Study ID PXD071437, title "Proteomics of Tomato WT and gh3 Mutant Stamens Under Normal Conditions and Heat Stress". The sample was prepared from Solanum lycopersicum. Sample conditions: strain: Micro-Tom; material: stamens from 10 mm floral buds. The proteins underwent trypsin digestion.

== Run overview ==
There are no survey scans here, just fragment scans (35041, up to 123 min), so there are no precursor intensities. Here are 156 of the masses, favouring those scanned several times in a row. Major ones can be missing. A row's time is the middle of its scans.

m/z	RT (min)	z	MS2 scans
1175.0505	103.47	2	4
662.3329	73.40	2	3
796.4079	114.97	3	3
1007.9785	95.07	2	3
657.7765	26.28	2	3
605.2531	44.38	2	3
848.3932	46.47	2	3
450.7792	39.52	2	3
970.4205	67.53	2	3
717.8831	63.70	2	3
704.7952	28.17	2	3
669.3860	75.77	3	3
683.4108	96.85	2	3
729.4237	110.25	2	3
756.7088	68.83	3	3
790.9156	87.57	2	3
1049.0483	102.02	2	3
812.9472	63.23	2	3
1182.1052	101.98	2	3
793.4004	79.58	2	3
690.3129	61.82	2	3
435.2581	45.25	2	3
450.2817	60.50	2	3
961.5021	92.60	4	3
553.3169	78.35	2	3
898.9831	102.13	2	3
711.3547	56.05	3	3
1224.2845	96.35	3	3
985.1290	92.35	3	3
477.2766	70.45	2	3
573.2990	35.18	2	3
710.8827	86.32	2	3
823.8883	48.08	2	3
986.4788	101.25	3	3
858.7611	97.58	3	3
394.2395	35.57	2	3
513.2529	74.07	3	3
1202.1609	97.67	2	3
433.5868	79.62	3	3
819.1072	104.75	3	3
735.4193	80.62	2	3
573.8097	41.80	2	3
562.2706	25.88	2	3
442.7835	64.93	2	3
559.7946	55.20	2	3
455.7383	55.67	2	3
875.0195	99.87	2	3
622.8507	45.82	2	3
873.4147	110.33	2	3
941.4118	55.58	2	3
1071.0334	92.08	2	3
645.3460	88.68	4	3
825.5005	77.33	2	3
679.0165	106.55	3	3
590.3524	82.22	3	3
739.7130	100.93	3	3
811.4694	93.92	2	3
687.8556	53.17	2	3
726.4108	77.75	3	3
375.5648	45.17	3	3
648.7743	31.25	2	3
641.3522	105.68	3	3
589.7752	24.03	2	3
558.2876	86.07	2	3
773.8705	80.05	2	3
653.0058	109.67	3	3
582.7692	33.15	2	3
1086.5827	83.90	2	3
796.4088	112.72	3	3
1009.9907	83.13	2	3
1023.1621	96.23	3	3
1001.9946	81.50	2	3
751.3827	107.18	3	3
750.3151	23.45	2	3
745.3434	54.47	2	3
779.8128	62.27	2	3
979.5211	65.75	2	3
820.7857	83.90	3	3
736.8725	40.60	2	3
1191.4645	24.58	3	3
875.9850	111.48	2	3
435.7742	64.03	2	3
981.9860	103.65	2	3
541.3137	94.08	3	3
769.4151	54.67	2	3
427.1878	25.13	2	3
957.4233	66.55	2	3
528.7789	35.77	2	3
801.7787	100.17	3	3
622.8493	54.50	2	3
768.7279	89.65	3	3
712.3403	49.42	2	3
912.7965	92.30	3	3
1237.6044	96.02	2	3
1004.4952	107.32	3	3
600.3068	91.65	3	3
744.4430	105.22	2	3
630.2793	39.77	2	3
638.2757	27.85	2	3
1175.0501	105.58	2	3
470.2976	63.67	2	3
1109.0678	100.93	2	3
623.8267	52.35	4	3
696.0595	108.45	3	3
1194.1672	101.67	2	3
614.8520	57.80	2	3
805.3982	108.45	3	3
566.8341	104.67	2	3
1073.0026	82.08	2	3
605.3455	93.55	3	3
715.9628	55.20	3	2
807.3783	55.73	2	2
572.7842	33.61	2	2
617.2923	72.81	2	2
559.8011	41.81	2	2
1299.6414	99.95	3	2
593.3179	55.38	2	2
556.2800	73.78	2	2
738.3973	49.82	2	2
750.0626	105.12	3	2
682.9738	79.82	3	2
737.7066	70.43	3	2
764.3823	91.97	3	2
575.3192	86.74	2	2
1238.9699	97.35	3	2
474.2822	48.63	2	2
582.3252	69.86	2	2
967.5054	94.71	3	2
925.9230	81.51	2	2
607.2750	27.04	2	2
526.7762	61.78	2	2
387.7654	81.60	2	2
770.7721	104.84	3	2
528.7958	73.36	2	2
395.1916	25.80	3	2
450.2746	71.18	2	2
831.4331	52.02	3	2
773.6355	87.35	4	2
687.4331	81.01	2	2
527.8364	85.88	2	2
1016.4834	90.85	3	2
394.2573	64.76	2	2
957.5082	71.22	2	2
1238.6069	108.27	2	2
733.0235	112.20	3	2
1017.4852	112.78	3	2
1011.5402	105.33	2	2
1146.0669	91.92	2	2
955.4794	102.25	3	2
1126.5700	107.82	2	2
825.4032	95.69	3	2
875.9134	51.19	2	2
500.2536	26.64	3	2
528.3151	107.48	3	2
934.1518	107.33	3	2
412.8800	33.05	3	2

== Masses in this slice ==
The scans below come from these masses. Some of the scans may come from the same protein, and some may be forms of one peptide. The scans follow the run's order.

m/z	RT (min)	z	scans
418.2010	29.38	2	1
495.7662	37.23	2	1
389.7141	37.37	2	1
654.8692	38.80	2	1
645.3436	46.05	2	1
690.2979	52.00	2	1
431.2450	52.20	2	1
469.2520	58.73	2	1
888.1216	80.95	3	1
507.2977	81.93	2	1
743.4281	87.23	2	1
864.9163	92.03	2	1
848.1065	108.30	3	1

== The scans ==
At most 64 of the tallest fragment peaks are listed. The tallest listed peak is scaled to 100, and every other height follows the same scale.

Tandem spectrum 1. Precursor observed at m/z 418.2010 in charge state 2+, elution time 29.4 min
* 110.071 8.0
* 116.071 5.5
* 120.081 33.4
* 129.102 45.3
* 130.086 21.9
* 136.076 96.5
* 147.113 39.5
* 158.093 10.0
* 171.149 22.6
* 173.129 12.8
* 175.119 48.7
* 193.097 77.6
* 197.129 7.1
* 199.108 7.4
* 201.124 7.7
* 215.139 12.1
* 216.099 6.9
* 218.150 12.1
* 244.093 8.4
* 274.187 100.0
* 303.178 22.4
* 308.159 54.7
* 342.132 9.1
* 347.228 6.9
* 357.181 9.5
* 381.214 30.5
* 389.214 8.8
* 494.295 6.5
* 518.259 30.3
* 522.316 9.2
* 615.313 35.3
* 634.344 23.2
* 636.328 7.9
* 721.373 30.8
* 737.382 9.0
Candidate: GYPEDVR
Probability: 0.99
Protein: Signal peptidase complex subunit 2 (LOC101263503, A0A494G8L7)
Peak annotations:
Y immonium 136.076
y1-NH3+ 158.093
y1+ 175.119
a2+ 193.097
y2+ 274.187
y5++ 308.159
internal PED 342.132
y3+ 389.214
y4+ 518.259
y5+ 615.313

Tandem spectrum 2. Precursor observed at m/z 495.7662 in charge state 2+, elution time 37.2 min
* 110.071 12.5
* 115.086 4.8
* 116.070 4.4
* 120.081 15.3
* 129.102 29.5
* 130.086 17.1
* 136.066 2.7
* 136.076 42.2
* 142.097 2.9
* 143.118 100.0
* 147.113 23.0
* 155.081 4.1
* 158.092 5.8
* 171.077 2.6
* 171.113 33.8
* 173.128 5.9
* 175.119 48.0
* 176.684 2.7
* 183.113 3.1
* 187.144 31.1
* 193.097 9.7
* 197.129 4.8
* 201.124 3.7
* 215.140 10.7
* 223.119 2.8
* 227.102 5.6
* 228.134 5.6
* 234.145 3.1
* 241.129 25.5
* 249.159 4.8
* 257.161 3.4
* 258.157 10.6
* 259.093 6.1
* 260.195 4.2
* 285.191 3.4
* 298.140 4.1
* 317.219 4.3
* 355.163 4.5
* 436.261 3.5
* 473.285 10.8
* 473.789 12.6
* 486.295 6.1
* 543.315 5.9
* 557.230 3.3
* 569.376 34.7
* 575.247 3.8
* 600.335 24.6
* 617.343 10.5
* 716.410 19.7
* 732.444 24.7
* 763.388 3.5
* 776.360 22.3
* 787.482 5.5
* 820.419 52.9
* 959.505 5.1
Candidate: AVGYGPEAVK
Probability: 0.99
Protein: peptidylprolyl isomerase (A0A3Q7HHE9)
Peak annotations:
y1-H2O+ 129.102
y1-NH3+ 130.086
Y immonium 136.076
a2+ 143.118
y1+ 147.113
internal GP 155.081
b2+ 171.113
internal PE 227.102
b3+ 228.134
internal PEA 298.140
y3+ 317.219
internal GPEA 355.163
y5+ 543.315
y6+ 600.335
y8+ 820.419
Probably mixed in: TRYPVVVR (2+), giving y1+ 175.119, b2+ 258.157, y5+ 569.376, b5+ 617.343, b6+ 716.410, y6+ 732.444

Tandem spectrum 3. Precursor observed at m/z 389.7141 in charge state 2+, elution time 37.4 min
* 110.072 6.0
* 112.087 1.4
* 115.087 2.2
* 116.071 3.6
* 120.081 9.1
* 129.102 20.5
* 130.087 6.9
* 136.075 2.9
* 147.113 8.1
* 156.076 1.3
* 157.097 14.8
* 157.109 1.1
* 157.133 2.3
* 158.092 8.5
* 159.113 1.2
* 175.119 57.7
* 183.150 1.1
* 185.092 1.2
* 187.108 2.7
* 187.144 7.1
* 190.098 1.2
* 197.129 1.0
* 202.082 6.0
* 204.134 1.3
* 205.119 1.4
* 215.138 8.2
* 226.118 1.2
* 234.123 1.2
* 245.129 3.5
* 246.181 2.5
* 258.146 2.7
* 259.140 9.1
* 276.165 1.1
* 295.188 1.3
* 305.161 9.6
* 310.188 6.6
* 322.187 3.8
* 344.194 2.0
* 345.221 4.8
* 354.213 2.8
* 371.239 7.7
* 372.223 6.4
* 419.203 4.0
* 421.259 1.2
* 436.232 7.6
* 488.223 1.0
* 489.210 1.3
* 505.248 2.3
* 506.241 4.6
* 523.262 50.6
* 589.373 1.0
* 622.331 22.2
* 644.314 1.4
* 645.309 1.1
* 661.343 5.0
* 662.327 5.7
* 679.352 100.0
Candidate: VGVSNFR
Probability: 0.99
Protein: Protein kinase domain-containing protein (A0A3Q7EUR6)
Peak annotations:
R-NH3 immonium 112.087
F immonium 120.081
a2+ 129.102
b2+ 157.097
y1-H2O+ 157.109
y1-NH3+ 158.092
internal VS-CO 159.113
y1+ 175.119
internal VS 187.108
internal SN 202.082
y2-NH3+ 305.161
y2+ 322.187
y3-NH3+ 419.203
y3+ 436.232
y4-H2O+ 505.248
y4-NH3+ 506.241
y4+ 523.262
y5+ 622.331
y6-H2O+ 661.343
y6-NH3+ 662.327
y6+ 679.352

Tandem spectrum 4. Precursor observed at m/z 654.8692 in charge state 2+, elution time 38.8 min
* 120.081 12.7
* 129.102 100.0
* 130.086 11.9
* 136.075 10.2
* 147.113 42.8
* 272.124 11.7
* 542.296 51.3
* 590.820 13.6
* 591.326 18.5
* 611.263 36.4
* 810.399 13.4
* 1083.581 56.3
Candidate: KPPPNPYPSAIK
Probability: 0.90
Protein: Small ribosomal subunit protein mS23 (LOC101258871, A0A3Q7H5E0)
Peak annotations:
y1-H2O+ 129.102
y1-NH3+ 130.086
Y immonium 136.075
y1+ 147.113
y10++ 542.296
y11++ 590.820
y11++ M+1 591.326
y10+ 1083.581

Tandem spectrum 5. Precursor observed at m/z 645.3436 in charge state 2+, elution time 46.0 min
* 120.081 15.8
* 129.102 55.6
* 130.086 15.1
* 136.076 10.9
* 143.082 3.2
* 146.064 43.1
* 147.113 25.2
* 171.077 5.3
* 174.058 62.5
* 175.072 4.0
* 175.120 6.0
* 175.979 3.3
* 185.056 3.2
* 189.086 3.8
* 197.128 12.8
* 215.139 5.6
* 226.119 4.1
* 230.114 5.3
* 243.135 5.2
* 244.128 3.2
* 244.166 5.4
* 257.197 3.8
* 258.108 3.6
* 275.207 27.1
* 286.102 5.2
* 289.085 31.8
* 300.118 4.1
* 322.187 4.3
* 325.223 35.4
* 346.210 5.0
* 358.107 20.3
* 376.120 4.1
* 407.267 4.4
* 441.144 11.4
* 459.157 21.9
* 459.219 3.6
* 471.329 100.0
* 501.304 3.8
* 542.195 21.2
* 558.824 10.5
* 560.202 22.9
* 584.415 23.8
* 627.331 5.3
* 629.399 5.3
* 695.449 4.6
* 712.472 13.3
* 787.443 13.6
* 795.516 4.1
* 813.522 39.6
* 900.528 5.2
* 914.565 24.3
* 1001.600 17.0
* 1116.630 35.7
Candidate: (ac)-MDSTTQIPVKK
Probability: 0.99
Protein: Signal peptidase complex subunit 2 (LOC101263503, A0A494G8L7)
Peak annotations:
y1-H2O+ 129.102
y1-NH3+ 130.086
a1+ 146.064
y1+ 147.113
internal ST-H2O 171.077
b1+ 174.058
internal ST 189.086
internal PV 197.128
internal TQ 230.114
y2-H2O+ 257.197
y2+ 275.207
b2+ 289.085
internal PVK 325.223
b3-H2O+ 358.107
b3+ 376.120
y7++ 407.267
b4-H2O+ 459.157
y4+ 471.329
y9++ 501.304
y10++ 558.824
b5-H2O+ 560.202
y5+ 584.415
y6-NH3+ 695.449
y6+ 712.472
y7-H2O+ 795.516
y7+ 813.522
y8+ 914.565
y9+ 1001.600
y10+ 1116.630

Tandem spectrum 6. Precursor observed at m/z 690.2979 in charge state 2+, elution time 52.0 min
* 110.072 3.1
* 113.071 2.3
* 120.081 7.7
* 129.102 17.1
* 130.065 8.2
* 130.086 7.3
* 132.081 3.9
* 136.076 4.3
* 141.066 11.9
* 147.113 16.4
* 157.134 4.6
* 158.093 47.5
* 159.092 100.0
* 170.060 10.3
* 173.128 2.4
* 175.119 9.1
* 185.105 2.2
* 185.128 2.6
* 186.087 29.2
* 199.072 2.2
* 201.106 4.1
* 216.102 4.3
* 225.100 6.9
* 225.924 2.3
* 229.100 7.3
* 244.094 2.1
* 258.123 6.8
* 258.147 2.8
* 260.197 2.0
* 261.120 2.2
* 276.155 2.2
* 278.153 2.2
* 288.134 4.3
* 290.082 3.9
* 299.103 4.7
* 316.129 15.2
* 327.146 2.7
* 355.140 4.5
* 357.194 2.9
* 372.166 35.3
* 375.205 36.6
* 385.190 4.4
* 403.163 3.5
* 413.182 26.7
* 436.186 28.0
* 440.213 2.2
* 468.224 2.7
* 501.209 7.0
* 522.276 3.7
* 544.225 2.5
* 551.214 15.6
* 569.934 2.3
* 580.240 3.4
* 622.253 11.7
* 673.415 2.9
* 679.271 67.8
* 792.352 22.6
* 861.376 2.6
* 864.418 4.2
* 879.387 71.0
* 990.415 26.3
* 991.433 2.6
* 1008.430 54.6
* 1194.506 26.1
Candidate: NAWESLGADC(cam)EK
Probability: 0.99
Protein: Protein kinase domain-containing protein (A0A3Q7EUR6)
Peak annotations:
y1-H2O+ 129.102
y1-NH3+ 130.086
y1+ 147.113
a2+ 158.093
W immonium 159.092
b2+ 186.087
internal GAD 244.094
internal AW 258.123
y2-H2O+ 258.147
y2+ 276.155
internal WE-CO 288.134
internal C(cam)E 290.082
internal WE 316.129
b3-NH3+ 355.140
b3+ 372.166
internal WES 403.163
y3+ 436.186
b4+ 501.209
y4+ 551.214
y5+ 622.253
y6+ 679.271
y7+ 792.352
y8-H2O+ 861.376
y8+ 879.387
y9-H2O+ 990.415
y9+ 1008.430
y10+ 1194.506

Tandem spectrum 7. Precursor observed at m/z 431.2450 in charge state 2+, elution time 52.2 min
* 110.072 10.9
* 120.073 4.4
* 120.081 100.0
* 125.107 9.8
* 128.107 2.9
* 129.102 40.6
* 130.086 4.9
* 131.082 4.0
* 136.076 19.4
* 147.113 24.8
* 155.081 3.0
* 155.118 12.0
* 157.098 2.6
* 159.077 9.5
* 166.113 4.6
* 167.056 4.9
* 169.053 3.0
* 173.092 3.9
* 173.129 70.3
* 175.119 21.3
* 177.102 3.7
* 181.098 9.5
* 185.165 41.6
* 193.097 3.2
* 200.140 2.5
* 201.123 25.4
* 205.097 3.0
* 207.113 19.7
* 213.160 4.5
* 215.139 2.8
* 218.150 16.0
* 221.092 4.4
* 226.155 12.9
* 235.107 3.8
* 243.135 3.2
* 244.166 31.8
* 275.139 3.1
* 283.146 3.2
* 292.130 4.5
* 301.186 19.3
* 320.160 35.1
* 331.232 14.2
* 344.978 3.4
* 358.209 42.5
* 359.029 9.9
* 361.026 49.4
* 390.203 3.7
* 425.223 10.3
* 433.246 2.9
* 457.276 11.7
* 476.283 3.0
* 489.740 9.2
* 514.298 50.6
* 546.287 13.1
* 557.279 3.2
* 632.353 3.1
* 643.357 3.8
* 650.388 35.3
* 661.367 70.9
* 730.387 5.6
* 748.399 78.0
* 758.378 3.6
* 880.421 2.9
Candidate: LSFGVGGPK
Probability: 0.99
Protein: Protein kinase domain-containing protein (A0A3Q7EUR6)
Peak annotations:
F immonium 120.081
y1-H2O+ 129.102
y1-NH3+ 130.086
y1+ 147.113
internal GP 155.081
internal GV 157.098
a2+ 173.129
internal FG-CO 177.102
b2+ 201.123
internal FG 205.097
internal SF-CO 207.113
y2-H2O+ 226.155
internal SF 235.107
y2+ 244.166
internal SFG 292.130
y3+ 301.186
y4+ 358.209
y5+ 457.276
y6+ 514.298
y7+ 661.367
y8-H2O+ 730.387
y8+ 748.399

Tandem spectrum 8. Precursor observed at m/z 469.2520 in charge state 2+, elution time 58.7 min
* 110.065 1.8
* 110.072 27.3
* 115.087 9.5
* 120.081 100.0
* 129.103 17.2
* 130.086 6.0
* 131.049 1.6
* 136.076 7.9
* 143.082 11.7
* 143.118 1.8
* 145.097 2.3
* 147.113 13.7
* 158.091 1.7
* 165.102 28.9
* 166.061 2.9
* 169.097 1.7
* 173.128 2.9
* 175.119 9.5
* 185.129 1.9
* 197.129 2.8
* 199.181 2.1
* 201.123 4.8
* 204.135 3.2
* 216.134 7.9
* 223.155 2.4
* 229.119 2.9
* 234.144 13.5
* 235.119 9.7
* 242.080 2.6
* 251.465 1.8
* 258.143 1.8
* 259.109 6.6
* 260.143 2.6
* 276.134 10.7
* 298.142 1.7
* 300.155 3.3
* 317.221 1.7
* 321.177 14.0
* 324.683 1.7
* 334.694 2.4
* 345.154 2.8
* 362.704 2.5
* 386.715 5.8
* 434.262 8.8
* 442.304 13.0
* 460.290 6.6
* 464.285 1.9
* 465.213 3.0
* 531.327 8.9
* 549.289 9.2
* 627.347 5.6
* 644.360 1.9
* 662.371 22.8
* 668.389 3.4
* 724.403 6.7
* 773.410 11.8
Candidate: FQLDLSSK
Probability: 0.99
Protein: 4-diphosphocytidyl-2-C-methyl-D-erythritol kinase, chloroplastic/chromoplastic (ISPE, P93841)
Peak annotations:
F immonium 120.081
y1-H2O+ 129.103
y1-NH3+ 130.086
y1+ 147.113
internal LS-CO 173.128
internal LS 201.123
y2-H2O+ 216.134
internal LD 229.119
y2+ 234.144
b2-NH3+ 259.109
b2+ 276.134
y3+ 321.177
y7-H2O++ 386.715
y4+ 434.262
y5+ 549.289
y6-H2O+ 644.360
y6+ 662.371
y7-NH3+ 773.410

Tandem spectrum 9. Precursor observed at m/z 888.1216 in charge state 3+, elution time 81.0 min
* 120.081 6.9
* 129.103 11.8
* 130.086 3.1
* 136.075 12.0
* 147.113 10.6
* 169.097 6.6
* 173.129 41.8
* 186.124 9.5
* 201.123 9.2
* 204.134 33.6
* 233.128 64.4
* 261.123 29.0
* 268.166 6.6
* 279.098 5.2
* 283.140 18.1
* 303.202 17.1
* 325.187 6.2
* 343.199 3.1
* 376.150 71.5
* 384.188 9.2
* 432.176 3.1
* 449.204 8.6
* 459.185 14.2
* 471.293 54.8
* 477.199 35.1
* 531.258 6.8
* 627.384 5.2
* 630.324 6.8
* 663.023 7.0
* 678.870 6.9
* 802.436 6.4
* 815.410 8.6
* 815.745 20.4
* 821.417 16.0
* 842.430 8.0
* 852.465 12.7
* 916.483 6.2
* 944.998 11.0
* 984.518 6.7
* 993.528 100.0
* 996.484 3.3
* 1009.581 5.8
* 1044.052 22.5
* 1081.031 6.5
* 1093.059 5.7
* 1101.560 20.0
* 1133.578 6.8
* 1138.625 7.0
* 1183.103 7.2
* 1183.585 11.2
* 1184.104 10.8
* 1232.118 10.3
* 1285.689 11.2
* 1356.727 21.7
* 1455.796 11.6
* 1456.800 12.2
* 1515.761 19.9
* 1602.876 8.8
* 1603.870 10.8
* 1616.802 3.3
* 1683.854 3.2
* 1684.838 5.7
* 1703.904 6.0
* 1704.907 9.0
Candidate: SLPYDTPGQTFVAFERPEGVPAVGK
Probability: 0.99
Protein: Protein kinase domain-containing protein (A0A3Q7EUR6)
Peak annotations:
F immonium 120.081
y1-H2O+ 129.103
y1-NH3+ 130.086
Y immonium 136.075
y1+ 147.113
internal PA 169.097
a2+ 173.129
y2-H2O+ 186.124
b2+ 201.123
y2+ 204.134
internal PY-CO 233.128
internal PY 261.123
internal VPA 268.166
internal YD 279.098
internal PGQ 283.140
y3+ 303.202
internal GVPA 325.187
internal PYD 376.150
internal TPGQ 384.188
y5+ 471.293
internal PYDT 477.199
internal PGQTF 531.258
y7+ 627.384
internal PGQTFV 630.324
y13++ 678.870
y23+++ 821.417
y16++ 852.465
y17++ 916.483
y18++ 944.998
y19-H2O++ 984.518
y19++ 993.528
y10+ 1009.581
y20++ 1044.052
y21-NH3++ 1093.059
y21++ 1101.560
y11+ 1138.625
y22++ 1183.103
y12+ 1285.689
y13+ 1356.727
y14+ 1455.796
y14+ M+1 1456.800
y15+ 1602.876
y15+ M+1 1603.870
y16+ 1703.904
y16+ M+1 1704.907

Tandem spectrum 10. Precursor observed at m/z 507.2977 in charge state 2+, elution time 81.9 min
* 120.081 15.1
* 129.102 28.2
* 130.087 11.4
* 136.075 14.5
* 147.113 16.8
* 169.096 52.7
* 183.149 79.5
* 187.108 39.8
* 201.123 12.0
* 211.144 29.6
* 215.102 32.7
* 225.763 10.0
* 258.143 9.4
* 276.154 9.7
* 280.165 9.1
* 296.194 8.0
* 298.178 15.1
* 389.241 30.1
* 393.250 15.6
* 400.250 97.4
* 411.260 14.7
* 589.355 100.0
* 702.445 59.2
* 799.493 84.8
Candidate: VDPLSLLEK
Probability: 0.99
Protein: 4-diphosphocytidyl-2-C-methyl-D-erythritol kinase, chloroplastic/chromoplastic (ISPE, P93841)
Peak annotations:
y1-H2O+ 129.102
y1-NH3+ 130.087
y1+ 147.113
internal PL-CO 183.149
a2+ 187.108
internal LS 201.123
internal PL 211.144
b2+ 215.102
y2-H2O+ 258.143
y2+ 276.154
internal PLS-H2O 280.165
internal PLS 298.178
y3+ 389.241
y7++ 400.250
internal PLSL 411.260
y5+ 589.355
y6+ 702.445
y7+ 799.493

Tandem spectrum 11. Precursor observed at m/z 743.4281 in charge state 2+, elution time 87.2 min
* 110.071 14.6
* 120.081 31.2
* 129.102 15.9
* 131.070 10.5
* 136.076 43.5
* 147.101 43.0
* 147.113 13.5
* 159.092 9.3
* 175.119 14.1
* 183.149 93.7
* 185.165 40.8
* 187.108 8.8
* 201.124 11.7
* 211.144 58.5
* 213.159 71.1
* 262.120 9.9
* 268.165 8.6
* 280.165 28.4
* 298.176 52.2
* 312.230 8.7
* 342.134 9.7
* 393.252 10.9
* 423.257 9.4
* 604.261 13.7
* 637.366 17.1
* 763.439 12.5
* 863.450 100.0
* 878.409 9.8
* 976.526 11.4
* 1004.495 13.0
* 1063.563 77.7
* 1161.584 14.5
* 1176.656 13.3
Candidate: LVPISLPEDVYIK
Probability: 0.90
Protein: Small ribosomal subunit protein mS23 (LOC101258871, A0A3Q7H5E0)
Peak annotations:
y1-H2O+ 129.102
Y immonium 136.076
y1+ 147.113
internal PI-CO 183.149
a2+ 185.165
internal IS 201.124
internal PI 211.144
b2+ 213.159
internal PIS-H2O 280.165
internal PIS 298.176
y3+ 423.257
internal PEDVY 604.261
y5+ 637.366
y7+ 863.450
y8+ 976.526
y9+ 1063.563
y10+ 1176.656

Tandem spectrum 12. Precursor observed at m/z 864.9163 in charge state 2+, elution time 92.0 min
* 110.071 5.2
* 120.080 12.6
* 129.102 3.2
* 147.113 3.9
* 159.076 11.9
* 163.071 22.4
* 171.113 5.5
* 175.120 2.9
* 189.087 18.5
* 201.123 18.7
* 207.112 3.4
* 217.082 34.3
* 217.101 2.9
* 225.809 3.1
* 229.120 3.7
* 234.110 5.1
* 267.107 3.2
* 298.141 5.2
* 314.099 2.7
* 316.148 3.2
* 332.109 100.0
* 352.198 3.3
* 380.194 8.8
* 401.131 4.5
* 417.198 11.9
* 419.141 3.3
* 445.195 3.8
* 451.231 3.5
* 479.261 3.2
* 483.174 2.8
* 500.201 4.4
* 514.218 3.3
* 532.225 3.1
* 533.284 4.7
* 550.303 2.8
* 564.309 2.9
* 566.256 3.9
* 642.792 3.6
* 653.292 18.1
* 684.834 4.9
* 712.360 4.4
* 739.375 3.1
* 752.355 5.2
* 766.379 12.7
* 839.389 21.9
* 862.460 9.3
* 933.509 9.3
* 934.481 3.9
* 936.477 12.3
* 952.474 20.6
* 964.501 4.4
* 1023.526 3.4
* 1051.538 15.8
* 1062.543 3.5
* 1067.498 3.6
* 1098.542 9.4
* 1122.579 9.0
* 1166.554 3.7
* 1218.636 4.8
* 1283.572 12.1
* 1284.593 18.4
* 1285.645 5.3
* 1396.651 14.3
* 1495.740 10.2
Candidate: SEDISVSDAIHEIVASG
Probability: 0.99
Protein: Protein kinase domain-containing protein (A0A3Q7EUR6)
Peak annotations:
H immonium 110.071
internal AS 159.076
y2+ 163.071
internal VA 171.113
a2+ 189.087
internal IS 201.123
b2+ 217.082
internal DI 229.120
y3+ 234.110
internal HE 267.107
internal DIS-H2O 298.141
b3-H2O+ 314.099
internal DIS 316.148
b3+ 332.109
internal IHE 380.194
a4+ 417.198
b4+ 445.195
internal AIHE 451.231
internal HEIV 479.261
b5-H2O+ 514.218
b5+ 532.225
y7+ 712.360
y11+ 1098.542
b12+ 1283.572
b13+ 1396.651
b14+ 1495.740

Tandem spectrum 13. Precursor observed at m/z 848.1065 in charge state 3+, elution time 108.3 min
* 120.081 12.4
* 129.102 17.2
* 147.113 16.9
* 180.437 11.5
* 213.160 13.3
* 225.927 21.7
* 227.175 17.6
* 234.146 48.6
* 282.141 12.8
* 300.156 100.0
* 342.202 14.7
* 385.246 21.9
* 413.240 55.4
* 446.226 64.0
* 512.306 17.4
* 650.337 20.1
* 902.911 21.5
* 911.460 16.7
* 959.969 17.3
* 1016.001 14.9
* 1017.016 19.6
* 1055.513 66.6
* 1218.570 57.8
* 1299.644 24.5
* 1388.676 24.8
Candidate: ADLLVLLSDVDGLYSGPPRDPDSK
Probability: 0.90
Protein: Delta-1-pyrroline-5-carboxylate synthase (PRO2, Q96480)
Peak annotations:
y1-H2O+ 129.102
y1+ 147.113
internal LV 213.160
internal LL 227.175
y2+ 234.146
b3-H2O+ 282.141
b3+ 300.156
internal DLL 342.202
a4+ 385.246
b4+ 413.240
y4+ 446.226
b5+ 512.306
y17++ 902.911
y8+ 911.460
y19++ 1016.001
y10+ 1055.513
y11+ 1218.570
y13+ 1388.676

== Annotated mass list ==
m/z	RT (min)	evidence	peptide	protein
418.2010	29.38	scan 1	GYPEDVR	Signal peptidase complex subunit 2 (A0A494G8L7)
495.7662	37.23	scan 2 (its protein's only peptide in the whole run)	AVGYGPEAVK	peptidylprolyl isomerase (A0A3Q7HHE9) (rests on one peptide)
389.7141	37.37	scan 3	VGVSNFR	Protein kinase domain-containing protein (A0A3Q7EUR6)
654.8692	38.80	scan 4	KPPPNPYPSAIK	Small ribosomal subunit protein mS23 (A0A3Q7H5E0)
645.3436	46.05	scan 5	(ac)-MDSTTQIPVKK	Signal peptidase complex subunit 2 (A0A494G8L7)
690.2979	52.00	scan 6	NAWESLGADC(cam)EK	Protein kinase domain-containing protein (A0A3Q7EUR6)
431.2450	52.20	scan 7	LSFGVGGPK	Protein kinase domain-containing protein (A0A3Q7EUR6)
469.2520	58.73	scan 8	FQLDLSSK	ISPE
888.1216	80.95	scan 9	SLPYDTPGQTFVAFERPEGVPAVGK	Protein kinase domain-containing protein (A0A3Q7EUR6)
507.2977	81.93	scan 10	VDPLSLLEK	ISPE
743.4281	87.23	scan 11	LVPISLPEDVYIK	Small ribosomal subunit protein mS23 (A0A3Q7H5E0)
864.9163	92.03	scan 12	SEDISVSDAIHEIVASG	Protein kinase domain-containing protein (A0A3Q7EUR6)
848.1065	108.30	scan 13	ADLLVLLSDVDGLYSGPPRDPDSK	PRO2

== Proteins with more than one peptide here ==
- Scans 1 and 5: 2 peptides of Signal peptidase complex subunit 2 (LOC101263503, A0A494G8L7). These scans cover residues 1-11 and 40-46 of its 92 residues.
- Scans 3, 6, 7, 9 and 12: 5 peptides of Protein kinase domain-containing protein (A0A3Q7EUR6). These scans cover residues 1132-1156, 1200-1218, 1277-1285 and 1295-1311 of its 1311 residues.
- Scans 4 and 11: 2 peptides of Small ribosomal subunit protein mS23 (LOC101258871, A0A3Q7H5E0). These scans cover residues 45-57 and 134-145 of its 188 residues.
- Scans 8 and 10: 2 peptides of 4-diphosphocytidyl-2-C-methyl-D-erythritol kinase, chloroplastic/chromoplastic (ISPE, P93841). These scans cover residues 273-289 of its 401 residues.